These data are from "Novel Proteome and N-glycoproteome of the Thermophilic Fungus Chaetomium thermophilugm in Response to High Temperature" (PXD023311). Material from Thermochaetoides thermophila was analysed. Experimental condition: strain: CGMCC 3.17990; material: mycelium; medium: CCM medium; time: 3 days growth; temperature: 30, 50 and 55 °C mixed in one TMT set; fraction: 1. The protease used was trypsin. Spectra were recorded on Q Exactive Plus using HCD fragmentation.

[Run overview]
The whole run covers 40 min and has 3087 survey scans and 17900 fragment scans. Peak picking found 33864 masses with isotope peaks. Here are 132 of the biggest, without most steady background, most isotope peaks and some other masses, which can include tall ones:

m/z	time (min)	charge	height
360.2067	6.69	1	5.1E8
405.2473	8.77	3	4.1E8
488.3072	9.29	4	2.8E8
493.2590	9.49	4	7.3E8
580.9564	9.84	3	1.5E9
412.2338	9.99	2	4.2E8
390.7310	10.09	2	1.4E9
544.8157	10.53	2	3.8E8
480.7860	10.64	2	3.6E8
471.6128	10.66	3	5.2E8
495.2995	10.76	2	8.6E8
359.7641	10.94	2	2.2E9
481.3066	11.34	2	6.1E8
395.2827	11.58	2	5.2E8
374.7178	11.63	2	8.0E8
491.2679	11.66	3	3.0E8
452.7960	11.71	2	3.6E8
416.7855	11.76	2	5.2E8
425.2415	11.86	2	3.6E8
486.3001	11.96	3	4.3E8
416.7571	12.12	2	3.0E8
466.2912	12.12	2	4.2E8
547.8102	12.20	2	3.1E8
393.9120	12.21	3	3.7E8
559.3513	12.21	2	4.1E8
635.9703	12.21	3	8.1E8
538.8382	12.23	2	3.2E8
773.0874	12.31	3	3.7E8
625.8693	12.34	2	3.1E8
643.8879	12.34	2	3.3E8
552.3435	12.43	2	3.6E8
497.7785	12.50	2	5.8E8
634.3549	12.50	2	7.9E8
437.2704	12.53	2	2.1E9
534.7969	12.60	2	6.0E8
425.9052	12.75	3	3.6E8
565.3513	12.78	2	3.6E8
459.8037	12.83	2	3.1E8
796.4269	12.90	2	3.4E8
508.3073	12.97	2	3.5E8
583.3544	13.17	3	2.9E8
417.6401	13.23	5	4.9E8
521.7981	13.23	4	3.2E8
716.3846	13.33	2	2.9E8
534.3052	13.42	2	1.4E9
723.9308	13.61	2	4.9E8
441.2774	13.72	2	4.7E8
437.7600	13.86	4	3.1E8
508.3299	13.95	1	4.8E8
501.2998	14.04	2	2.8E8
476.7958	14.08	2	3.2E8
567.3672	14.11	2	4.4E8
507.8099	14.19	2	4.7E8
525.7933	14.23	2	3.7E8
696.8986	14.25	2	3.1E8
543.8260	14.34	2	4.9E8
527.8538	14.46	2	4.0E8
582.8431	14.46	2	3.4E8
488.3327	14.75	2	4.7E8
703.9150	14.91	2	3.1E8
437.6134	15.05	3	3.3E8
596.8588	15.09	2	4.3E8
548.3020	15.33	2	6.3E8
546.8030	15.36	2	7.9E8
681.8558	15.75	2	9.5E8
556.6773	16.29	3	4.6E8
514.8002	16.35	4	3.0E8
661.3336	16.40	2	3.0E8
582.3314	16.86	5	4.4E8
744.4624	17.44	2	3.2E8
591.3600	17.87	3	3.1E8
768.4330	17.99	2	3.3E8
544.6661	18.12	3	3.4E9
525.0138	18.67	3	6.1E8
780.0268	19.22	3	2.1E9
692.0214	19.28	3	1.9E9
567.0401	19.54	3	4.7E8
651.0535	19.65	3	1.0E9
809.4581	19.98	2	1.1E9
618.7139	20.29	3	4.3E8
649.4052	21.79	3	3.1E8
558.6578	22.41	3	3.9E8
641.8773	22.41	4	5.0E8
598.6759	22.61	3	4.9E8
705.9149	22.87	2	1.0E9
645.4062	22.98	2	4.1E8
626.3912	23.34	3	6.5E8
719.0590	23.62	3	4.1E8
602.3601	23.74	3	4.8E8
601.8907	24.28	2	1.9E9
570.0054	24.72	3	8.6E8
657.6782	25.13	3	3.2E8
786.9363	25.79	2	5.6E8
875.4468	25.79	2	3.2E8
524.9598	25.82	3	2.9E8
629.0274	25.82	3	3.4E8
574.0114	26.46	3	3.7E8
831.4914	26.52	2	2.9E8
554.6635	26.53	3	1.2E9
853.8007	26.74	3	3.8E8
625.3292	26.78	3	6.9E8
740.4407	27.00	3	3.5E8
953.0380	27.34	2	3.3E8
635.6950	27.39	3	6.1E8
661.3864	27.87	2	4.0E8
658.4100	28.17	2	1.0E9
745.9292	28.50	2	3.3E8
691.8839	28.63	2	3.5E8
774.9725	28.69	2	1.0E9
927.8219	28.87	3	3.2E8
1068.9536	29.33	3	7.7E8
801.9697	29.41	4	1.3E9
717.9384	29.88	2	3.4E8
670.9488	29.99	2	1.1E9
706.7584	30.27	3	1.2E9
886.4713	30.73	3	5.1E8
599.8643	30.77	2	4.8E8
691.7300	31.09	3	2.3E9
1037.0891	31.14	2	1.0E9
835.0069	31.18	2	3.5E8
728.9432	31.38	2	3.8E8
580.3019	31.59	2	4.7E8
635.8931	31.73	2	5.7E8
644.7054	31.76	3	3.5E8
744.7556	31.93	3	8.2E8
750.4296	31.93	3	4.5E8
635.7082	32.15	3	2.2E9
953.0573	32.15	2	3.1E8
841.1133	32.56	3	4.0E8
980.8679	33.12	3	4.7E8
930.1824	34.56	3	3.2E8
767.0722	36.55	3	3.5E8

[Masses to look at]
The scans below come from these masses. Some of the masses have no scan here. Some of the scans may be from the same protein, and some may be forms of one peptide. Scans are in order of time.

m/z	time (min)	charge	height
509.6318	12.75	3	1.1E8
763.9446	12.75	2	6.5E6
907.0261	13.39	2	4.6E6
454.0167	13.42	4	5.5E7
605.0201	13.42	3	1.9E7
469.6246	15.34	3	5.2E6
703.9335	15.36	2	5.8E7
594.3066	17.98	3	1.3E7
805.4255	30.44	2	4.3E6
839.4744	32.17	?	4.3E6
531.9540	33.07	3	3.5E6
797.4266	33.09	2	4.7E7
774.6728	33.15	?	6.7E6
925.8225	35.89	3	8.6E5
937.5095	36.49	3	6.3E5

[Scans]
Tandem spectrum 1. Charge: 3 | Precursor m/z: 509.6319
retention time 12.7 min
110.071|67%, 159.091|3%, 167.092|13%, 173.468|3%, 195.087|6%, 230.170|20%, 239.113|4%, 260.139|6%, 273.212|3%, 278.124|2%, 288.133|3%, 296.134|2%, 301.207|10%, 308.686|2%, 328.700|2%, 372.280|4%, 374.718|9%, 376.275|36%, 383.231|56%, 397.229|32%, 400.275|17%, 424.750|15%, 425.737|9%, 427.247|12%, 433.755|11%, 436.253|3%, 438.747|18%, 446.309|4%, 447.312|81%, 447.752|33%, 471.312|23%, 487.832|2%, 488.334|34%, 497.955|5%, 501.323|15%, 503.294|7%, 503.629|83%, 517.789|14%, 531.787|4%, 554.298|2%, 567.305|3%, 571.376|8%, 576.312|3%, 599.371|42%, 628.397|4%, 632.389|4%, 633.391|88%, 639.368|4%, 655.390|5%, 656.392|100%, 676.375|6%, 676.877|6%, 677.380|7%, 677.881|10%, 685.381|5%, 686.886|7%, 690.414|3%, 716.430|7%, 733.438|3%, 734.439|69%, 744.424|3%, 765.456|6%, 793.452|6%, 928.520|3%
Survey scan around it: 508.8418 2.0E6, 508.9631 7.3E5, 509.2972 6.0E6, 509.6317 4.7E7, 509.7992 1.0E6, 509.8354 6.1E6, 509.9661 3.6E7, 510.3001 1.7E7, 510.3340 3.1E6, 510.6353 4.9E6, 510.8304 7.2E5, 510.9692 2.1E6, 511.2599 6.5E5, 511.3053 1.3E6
Interpreted peaks:
ion	m/z
y1	376.275
y2	447.312
y3	633.391
y4	734.439
y5^2+	436.253
y6	928.520
b1	301.207
b2	400.275
b3	471.312
b4	599.371
b5	656.392
b6	793.452
b6^2+	397.229
b7^2+	447.752
b9^2+	576.312
y3-17^2+	308.686
y4-18	716.430
y5-18^2+	427.247
b5-17	639.368
b7-18^2+	438.747
b8-18^2+	531.787
b9-18^2+	567.305
a1	273.212
a2	372.280
a4	571.376
a5	628.397
a6	765.456
parent-18^3+	503.629
int. GH-28	167.092
int. GH	195.087
int. HT	239.113
int. TW-28	260.139
int. GHT-18	278.124
int. TW	288.133
int. GHT	296.134
imm. H	110.071
imm. W	159.091
cleaved tag	230.170
First choice: (tmt)-AVAQGHTWAK(tmt)
Reliability: 99%
Other candidates: none close
Source protein: V-type proton ATPase catalytic subunit A (CTHT_0027860, G0S792, Chaetomium thermophilum)

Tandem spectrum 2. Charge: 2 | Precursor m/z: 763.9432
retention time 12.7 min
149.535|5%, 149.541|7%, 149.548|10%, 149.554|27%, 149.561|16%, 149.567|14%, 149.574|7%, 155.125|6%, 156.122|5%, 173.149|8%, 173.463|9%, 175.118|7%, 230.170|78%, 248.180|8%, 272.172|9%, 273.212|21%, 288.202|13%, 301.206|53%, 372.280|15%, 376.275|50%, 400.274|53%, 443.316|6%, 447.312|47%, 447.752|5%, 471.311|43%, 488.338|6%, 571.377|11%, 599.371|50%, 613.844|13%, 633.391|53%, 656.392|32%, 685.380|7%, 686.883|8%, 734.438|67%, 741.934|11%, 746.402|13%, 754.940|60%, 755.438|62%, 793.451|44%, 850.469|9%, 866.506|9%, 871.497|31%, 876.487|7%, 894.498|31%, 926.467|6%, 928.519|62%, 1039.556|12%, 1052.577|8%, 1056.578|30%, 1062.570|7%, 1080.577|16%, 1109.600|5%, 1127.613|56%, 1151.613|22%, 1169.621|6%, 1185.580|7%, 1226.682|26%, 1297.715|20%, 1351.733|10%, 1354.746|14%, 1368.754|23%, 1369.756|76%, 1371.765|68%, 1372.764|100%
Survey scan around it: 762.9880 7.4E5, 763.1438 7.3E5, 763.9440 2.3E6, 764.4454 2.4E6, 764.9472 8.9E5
Same neutral mass as scan 1, in a different charge state and at about the same time. Shared peaks include that scan's b5, b6, b7^2+, y1, y2, y3, y4 and y6.
Interpreted peaks:
ion	m/z
y1	376.275
y2	447.312
y3	633.391
y4	734.438
y5	871.497
y6	928.519
y7	1056.578
y8	1127.613
y9	1226.682
y9^2+	613.844
b1	301.206
b2	400.274
b3	471.311
b4	599.371
b5	656.392
b6	793.451
b7	894.498
b7^2+	447.752
b8	1080.577
b9	1151.613
y7-17	1039.556
y8-18	1109.600
b7-18	876.487
b8-18	1062.570
a1	273.212
a2	372.280
a3	443.316
a4	571.377
a7	866.506
a8	1052.577
parent-18^2+	754.940
parent-17^2+	755.438
cleaved tag	230.170
First choice: (tmt)-AVAQGHTWAK(tmt)
Reliability: 99%
Other candidates: none close
Source protein: V-type proton ATPase catalytic subunit A (CTHT_0027860, G0S792, Chaetomium thermophilum)

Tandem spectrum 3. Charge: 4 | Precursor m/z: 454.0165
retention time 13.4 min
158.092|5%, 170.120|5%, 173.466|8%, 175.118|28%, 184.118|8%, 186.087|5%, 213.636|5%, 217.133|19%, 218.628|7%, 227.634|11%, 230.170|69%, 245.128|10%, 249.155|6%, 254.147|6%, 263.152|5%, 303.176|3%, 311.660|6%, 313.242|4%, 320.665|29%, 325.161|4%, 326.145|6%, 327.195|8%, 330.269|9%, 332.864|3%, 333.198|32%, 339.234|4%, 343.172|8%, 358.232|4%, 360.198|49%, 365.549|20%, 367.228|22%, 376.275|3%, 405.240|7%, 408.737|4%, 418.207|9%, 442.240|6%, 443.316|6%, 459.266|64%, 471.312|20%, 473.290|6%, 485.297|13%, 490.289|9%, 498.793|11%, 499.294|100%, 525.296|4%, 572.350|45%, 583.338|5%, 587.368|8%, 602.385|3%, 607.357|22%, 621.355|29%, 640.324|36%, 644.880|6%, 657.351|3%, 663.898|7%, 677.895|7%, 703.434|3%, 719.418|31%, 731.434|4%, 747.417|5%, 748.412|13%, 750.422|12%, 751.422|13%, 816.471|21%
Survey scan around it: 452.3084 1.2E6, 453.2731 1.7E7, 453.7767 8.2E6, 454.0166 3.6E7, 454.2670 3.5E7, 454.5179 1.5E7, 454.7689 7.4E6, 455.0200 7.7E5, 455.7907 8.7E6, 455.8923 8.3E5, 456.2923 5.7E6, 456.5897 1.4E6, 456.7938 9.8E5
Interpreted peaks:
ion	m/z
y1	175.118
y2	303.176
y3	360.198
y4	459.266
y5	572.350
y6	719.418
y7	816.471
y7^2+	408.737
y8^2+	587.368
y9^2+	644.880
b1	367.228
b1^2+	184.118
b2^2+	227.634
b3	525.296
b3^2+	263.152
b4	640.324
b4^2+	320.665
b5^2+	499.294
b5^3+	333.198
b6^3+	365.549
b7^2+	621.355
b8^2+	677.895
y1-17	158.092
y3-17	343.172
y4-17	442.240
b2-18^2+	218.628
b3-18^2+	254.147
b4-18^2+	311.660
b5-18^2+	490.289
a1	339.234
int. GQ	186.087
int. PF-28	217.133
int. PF	245.128
int. DK(tmt)	473.290
int. K(tmt)PF	602.385
cleaved tag	230.170
First choice: (tmt)-HSADK(tmt)PFLVGQR
Reliability: 99%
Other candidates: none close
Source protein: V-type proton ATPase catalytic subunit A (CTHT_0027860, G0S792, Chaetomium thermophilum)

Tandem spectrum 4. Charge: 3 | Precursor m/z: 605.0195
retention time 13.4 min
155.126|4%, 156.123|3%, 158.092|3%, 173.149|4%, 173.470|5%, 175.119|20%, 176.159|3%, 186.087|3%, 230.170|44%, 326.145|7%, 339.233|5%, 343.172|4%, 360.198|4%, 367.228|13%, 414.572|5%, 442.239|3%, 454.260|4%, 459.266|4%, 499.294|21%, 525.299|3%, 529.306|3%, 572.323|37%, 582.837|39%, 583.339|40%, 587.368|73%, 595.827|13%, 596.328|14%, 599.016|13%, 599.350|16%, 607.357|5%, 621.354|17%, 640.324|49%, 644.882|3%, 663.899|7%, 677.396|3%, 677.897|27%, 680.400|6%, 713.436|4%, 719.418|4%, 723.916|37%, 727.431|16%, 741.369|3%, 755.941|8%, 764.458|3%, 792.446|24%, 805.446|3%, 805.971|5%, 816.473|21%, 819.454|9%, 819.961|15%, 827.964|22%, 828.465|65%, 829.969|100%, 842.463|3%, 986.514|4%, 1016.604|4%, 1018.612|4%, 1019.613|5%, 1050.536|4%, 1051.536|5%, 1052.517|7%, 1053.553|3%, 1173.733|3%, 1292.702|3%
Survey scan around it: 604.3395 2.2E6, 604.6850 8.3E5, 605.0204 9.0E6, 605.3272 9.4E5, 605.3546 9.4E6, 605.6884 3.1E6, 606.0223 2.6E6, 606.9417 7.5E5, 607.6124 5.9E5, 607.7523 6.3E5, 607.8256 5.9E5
Same neutral mass as scan 3, at another charge and at about the same time. The peaks in common include that scan's b8^2+, y1, y3, y4, y6, y7, y8^2+ and y9^2+.
Interpreted peaks:
ion	m/z
y1	175.119
y3	360.198
y4	459.266
y6	719.418
y7	816.473
y8	1173.733
y8^2+	587.368
y9^2+	644.882
y10^2+	680.400
y11^2+	723.916
b1	367.228
b2	454.260
b3	525.299
b4	640.324
b5^2+	499.294
b7^2+	621.354
b8^2+	677.897
b9^2+	727.431
b10^2+	755.941
y1-17	158.092
y3-17	343.172
y4-17	442.239
a1	339.233
parent-18^3+	599.016
parent-17^3+	599.350
int. GQ	186.087
cleaved tag	230.170
First choice: (tmt)-HSADK(tmt)PFLVGQR
Reliability: 99%
Other candidates: none close
Source protein: V-type proton ATPase catalytic subunit A (CTHT_0027860, G0S792, Chaetomium thermophilum)

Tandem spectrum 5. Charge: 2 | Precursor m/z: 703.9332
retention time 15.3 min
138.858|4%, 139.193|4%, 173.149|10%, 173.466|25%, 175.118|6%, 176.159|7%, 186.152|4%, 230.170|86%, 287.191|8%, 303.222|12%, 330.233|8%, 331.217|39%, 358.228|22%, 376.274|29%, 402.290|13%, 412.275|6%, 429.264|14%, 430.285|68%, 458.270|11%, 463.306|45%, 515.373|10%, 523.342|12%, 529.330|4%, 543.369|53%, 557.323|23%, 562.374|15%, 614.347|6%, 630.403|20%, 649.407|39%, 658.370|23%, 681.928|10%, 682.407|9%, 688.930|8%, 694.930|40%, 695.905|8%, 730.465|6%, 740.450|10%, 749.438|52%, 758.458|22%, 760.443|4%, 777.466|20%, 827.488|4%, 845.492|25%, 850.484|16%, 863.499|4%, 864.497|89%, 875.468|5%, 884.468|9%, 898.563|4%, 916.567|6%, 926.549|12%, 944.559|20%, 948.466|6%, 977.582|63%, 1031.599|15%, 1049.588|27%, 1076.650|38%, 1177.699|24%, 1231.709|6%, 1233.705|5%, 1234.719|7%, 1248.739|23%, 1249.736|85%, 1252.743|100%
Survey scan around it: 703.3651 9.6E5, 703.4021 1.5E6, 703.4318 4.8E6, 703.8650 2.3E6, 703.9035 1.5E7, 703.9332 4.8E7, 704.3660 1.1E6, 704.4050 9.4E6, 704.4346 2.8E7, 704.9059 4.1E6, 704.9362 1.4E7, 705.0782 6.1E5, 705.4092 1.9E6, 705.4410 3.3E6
Interpreted peaks:
ion	m/z
y1	376.274
y2	463.306
y3	562.374
y4	649.407
y5	777.466
y6	864.497
y7	977.582
y8	1076.650
b1	331.217
b2	430.285
b3	543.369
b4	630.403
b5	758.458
b6	845.492
b7	944.559
b8	1031.599
y5-17	760.443
b2-18	412.275
b5-18	740.450
b6-18	827.488
b7-18	926.549
a1	303.222
a2	402.290
a3	515.373
a5	730.465
a7	916.567
parent-18^2+	694.930
cleaved tag	230.170
First choice: (tmt)-TVISQSVSK(tmt)
Reliability: 99%
Other candidates: none close
Source protein: V-type proton ATPase catalytic subunit A (CTHT_0027860, G0S792, Chaetomium thermophilum)
Probable second peptide in the scan: (tmt)-QAQTPEFK(tmt) (2+, m/z 703.91): b2 429.264, y2 523.342, b3 557.323, b4 658.370, y4 749.438, y5 850.484, b6 884.468, y7 1049.588

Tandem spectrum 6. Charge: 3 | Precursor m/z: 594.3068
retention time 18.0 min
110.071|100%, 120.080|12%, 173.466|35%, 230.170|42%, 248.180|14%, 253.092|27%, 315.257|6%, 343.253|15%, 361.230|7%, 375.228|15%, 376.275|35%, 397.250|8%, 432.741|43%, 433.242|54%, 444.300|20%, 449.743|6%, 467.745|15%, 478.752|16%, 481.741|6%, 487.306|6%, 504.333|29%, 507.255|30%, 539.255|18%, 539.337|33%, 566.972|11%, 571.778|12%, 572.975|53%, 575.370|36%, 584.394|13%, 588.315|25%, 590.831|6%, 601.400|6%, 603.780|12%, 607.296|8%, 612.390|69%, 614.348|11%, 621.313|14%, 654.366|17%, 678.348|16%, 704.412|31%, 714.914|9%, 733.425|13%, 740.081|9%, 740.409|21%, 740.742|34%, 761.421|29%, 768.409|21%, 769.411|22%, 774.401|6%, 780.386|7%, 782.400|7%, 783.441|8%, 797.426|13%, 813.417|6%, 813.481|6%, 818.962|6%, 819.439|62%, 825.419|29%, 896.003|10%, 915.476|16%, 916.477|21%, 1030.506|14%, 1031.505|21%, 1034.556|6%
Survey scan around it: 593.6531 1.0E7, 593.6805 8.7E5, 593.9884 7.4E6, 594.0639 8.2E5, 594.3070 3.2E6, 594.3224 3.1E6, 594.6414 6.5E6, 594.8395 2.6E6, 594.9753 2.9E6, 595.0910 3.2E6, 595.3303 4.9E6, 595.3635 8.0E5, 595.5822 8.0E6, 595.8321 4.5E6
Interpreted peaks:
ion	m/z
y1	376.275
y2	504.333
y3	575.370
y4	704.412
y5	819.439
y6^2+	478.752
b1	343.253
b4	678.348
b5	825.419
b6^2+	481.741
b7^2+	539.255
b8^2+	603.780
y2-17	487.306
b4-64	614.348
b5-64	761.421
a1	315.257
a5	797.426
parent-64^3+	572.975
imm. H	110.071
imm. F	120.080
cleaved tag	230.170
First choice: (tmt)-LM(ox)MGFHDEAQK(tmt)
Reliability: 55%
Other candidates: (tmt)-LMM(ox)GFHDEAQK(tmt), 40%
Positional isomers that this scan does not fully resolve.
Source protein: V-type proton ATPase catalytic subunit A (CTHT_0027860, G0S792, Chaetomium thermophilum)
Probable second peptide in the scan: (tmt)-LTPAHDFNDYK(tmt) (3+, m/z 593.65): b2 444.300, y2 539.337, b4 612.390, y3 654.366, y4 768.409, y5 915.476, y6 1030.506

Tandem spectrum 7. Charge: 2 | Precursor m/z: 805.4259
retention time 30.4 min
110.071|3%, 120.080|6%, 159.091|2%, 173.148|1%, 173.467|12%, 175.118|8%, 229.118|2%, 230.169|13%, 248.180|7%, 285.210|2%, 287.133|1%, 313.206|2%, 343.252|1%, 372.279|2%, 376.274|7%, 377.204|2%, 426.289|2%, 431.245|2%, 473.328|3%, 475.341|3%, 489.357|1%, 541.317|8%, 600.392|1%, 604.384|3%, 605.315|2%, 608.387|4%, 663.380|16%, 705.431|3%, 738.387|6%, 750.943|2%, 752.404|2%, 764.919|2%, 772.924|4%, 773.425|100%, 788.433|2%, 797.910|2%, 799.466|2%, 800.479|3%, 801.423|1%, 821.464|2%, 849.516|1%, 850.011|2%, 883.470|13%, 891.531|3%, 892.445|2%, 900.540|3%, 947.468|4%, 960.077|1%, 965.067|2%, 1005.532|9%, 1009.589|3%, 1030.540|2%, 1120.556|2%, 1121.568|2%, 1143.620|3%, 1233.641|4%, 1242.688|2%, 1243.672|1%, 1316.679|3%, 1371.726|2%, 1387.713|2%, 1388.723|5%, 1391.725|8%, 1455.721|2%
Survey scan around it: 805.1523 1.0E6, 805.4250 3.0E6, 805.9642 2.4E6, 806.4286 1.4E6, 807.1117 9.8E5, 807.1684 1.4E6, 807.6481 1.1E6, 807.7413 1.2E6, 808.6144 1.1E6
Interpreted peaks:
ion	m/z
y1	175.118
y5	663.380
y7	892.445
y8	1005.532
y9	1120.556
y10	1233.641
b1	377.204
b3	605.315
b6	947.468
y2-17	287.133
b2-64	426.289
b3-64	541.317
b6-64	883.470
b7-64	1030.540
b8-64	1143.620
b9-64	1242.688
b10-64	1371.726
parent-64^2+	773.425
imm. F	120.080
cleaved tag	230.169
y9 13C	1121.568
First choice: (tmt)-M(ox)LDINDFIVER
Reliability: 99%
Other candidates: none close
Source protein: serine--tRNA ligase (CTHT_0028030, G0S7G2, Chaetomium thermophilum)

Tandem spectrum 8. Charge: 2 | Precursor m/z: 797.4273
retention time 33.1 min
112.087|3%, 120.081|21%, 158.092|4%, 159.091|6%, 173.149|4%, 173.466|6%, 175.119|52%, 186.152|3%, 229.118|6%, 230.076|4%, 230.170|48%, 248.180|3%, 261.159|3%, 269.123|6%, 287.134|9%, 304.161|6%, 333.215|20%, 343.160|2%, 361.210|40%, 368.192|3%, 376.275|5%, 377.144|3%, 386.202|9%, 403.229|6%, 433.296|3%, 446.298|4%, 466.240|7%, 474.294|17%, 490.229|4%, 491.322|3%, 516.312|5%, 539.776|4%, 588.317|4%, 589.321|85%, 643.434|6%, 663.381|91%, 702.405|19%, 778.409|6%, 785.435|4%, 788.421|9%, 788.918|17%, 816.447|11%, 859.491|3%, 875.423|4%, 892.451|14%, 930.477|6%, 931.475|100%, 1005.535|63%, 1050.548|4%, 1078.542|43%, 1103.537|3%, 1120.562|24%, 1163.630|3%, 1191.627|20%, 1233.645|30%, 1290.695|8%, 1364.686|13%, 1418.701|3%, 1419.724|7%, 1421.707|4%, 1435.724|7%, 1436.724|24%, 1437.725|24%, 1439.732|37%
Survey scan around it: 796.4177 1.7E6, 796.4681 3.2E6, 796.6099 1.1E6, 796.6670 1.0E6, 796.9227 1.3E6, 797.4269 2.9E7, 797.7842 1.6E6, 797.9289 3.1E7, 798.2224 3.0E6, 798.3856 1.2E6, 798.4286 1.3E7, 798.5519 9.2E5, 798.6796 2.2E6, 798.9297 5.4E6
Relative to scan 7, the neutral mass is about 16.00 Da lighter. Shared peaks include scan 7's y1, y5, y7, y8, y9 and y10. Moved by the same mass: scan 7's b1 to 361.210, b3 to 589.321, b6 to 931.475.
Interpreted peaks:
ion	m/z
y1	175.119
y2	304.161
y3	403.229
y4	516.312
y5	663.381
y6	778.409
y7	892.451
y8	1005.535
y9	1120.562
y10	1233.645
b1	361.210
b2	474.294
b3	589.321
b4	702.405
b5	816.447
b6	931.475
b7	1078.542
b8	1191.627
b9	1290.695
y1-17	158.092
y2-17	287.134
y3-17	386.202
y7-17	875.423
y9-17	1103.537
a1	333.215
a2	446.298
a7	1050.548
a8	1163.630
parent-18^2+	788.421
parent-17^2+	788.918
int. LD	229.118
int. ND	230.076
int. FI	261.159
int. DIN	343.160
int. NDF	377.144
int. INDF	490.229
imm. R-17	112.087
imm. F	120.081
cleaved tag	230.170
First choice: (tmt)-MLDINDFIVER
Reliability: 99%
Other candidates: none close
Source protein: serine--tRNA ligase (CTHT_0028030, G0S7G2, Chaetomium thermophilum)

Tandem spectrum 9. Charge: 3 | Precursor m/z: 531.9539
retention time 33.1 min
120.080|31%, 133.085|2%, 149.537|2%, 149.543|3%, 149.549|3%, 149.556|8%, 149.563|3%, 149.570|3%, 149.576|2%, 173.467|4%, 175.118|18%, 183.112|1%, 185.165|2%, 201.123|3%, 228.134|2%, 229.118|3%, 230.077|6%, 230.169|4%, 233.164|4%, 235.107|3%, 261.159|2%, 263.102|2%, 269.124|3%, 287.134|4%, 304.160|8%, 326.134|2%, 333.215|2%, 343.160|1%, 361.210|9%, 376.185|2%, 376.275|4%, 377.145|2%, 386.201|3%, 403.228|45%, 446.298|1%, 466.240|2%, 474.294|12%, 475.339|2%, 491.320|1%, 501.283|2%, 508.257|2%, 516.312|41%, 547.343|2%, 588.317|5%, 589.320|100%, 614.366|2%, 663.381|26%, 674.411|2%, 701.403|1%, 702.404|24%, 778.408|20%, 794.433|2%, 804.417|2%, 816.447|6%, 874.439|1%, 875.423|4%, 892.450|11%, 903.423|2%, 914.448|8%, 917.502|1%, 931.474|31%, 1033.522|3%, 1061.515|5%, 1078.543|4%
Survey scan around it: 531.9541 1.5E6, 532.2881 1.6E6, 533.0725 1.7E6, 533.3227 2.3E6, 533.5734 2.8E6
The same neutral mass as scan 8, at another charge and at about the same time. Recurring here: scan 8's b7, y1, y2, y3, y4, y5, y6 and y7.
Interpreted peaks:
ion	m/z
y1	175.118
y2	304.160
y3	403.228
y4	516.312
y5	663.381
y6	778.408
y7	892.450
b1	361.210
b2	474.294
b3	589.320
b4	702.404
b5	816.447
b6	931.474
b7	1078.543
y2-17	287.134
y3-17	386.201
y7-18	874.439
y7-17	875.423
b6-17	914.448
b7-17	1061.515
a1	333.215
a2	446.298
a4	674.411
int. LD-28	201.123
int. IN	228.134
int. LD	229.118
int. ND	230.077
int. FI-28	233.164
int. DF-28	235.107
int. FI	261.159
int. DF	263.102
int. DIN	343.160
int. DFI	376.185
int. NDF	377.145
imm. F	120.080
cleaved tag	230.169
First choice: (tmt)-MLDINDFIVER
Reliability: 99%
Other candidates: none close
Source protein: serine--tRNA ligase (CTHT_0028030, G0S7G2, Chaetomium thermophilum)

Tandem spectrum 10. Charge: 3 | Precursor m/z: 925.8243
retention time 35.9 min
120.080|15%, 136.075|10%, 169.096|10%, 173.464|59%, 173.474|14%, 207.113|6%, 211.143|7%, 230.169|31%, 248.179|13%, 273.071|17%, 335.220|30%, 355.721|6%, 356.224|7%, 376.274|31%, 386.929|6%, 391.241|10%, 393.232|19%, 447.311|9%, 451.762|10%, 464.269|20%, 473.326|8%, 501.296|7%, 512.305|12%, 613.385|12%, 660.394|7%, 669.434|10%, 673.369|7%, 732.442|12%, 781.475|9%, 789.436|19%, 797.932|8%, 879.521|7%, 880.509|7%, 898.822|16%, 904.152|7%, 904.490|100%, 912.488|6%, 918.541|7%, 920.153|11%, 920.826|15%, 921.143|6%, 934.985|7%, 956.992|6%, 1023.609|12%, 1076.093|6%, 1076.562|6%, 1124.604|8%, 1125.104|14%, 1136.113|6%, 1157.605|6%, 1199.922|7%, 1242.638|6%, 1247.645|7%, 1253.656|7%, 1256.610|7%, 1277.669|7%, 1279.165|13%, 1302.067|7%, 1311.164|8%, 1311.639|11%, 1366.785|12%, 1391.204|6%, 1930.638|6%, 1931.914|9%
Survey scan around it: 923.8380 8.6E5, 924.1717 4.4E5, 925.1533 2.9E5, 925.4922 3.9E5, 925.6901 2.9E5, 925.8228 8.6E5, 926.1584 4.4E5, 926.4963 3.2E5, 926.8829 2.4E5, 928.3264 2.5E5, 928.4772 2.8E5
Interpreted peaks:
ion	m/z
y1	376.274
y3	669.434
y3^2+	335.220
b1	393.232
b2	464.269
b4	660.394
b5	789.436
y8-64	1253.656
parent-64^3+	904.152
imm. Y	136.075
cleaved tag	230.169
parent-64^3+ 13C	904.490
First choice: (tmt)-YAPVEIVDEVIAM(ox)WEDHRK(tmt) picked at isotope +1
Reliability: 75%
Other candidates: none close
Source protein: serine--tRNA ligase (CTHT_0028030, G0S7G2, Chaetomium thermophilum), if the peptide is right

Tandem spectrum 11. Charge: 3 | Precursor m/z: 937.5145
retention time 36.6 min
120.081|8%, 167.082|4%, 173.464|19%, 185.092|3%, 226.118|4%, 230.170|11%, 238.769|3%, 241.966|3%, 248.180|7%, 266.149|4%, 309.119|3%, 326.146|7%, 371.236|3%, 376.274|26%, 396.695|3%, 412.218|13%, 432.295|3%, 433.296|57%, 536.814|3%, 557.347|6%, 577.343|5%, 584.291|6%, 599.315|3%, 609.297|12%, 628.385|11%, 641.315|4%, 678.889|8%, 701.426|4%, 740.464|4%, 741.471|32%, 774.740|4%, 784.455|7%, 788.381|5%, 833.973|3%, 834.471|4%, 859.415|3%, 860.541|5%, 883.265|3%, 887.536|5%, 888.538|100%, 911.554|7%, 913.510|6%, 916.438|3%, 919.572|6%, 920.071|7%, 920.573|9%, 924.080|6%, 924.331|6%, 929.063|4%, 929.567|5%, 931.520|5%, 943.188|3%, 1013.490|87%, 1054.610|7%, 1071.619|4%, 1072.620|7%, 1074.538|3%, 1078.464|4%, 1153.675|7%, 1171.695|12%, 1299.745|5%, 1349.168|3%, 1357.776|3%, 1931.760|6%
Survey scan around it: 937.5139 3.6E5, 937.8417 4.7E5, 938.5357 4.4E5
Interpreted peaks:
ion	m/z
y1	376.274
y2	433.296
y3	584.291
y4	641.315
y5	788.381
y6	859.415
y7	916.438
y8	1013.490
y10^2+	599.315
b3	557.347
b4	628.385
b5	741.471
b6	888.538
b8	1072.620
b9	1171.695
b10	1299.745
b8-18	1054.610
b9-18	1153.675
a6	860.541
int. PS-18	167.082
int. PS	185.092
int. PGA	226.118
int. PSVQ	412.218
imm. F	120.081
cleaved tag	230.170
First choice: (tmt)-VLDALFPSVQGGTVAIPGAFGC(triox)GK(tmt)
Reliability: 90%
Other candidates: none close
Source protein: V-type proton ATPase catalytic subunit A (CTHT_0027860, G0S792, Chaetomium thermophilum)

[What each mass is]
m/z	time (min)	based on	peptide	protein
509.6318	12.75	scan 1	(tmt)-AVAQGHTWAK(tmt)	V-type proton ATPase catalytic subunit A (G0S792)
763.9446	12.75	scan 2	(tmt)-AVAQGHTWAK(tmt)	V-type proton ATPase catalytic subunit A (G0S792)
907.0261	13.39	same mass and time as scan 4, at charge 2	(tmt)-HSADK(tmt)PFLVGQR	V-type proton ATPase catalytic subunit A (G0S792)
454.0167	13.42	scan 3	(tmt)-HSADK(tmt)PFLVGQR	V-type proton ATPase catalytic subunit A (G0S792)
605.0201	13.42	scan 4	(tmt)-HSADK(tmt)PFLVGQR	V-type proton ATPase catalytic subunit A (G0S792)
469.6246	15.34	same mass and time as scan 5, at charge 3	(tmt)-TVISQSVSK(tmt)	V-type proton ATPase catalytic subunit A (G0S792)
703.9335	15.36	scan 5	(tmt)-TVISQSVSK(tmt)	V-type proton ATPase catalytic subunit A (G0S792)
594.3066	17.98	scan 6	(tmt)-LM(ox)MGFHDEAQK(tmt) (site uncertain)	V-type proton ATPase catalytic subunit A (G0S792)
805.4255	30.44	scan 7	(tmt)-M(ox)LDINDFIVER	serine--tRNA ligase (G0S7G2)
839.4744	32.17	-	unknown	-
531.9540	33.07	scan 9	(tmt)-MLDINDFIVER	serine--tRNA ligase (G0S7G2)
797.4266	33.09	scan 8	(tmt)-MLDINDFIVER	serine--tRNA ligase (G0S7G2)
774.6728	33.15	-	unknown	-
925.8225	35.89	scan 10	(tmt)-YAPVEIVDEVIAM(ox)WEDHRK(tmt) picked at isotope +1 (uncertain)	serine--tRNA ligase (G0S7G2), if the peptide is right
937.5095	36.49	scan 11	(tmt)-VLDALFPSVQGGTVAIPGAFGC(triox)GK(tmt)	V-type proton ATPase catalytic subunit A (G0S792)

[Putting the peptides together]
- Scans 1, 2, 3, 4, 5, 6 and 11: 5 peptides of V-type proton ATPase catalytic subunit A (CTHT_0027860, G0S792, Chaetomium thermophilum). These scans cover residues 419-463 and 741-761 of its 809 residues.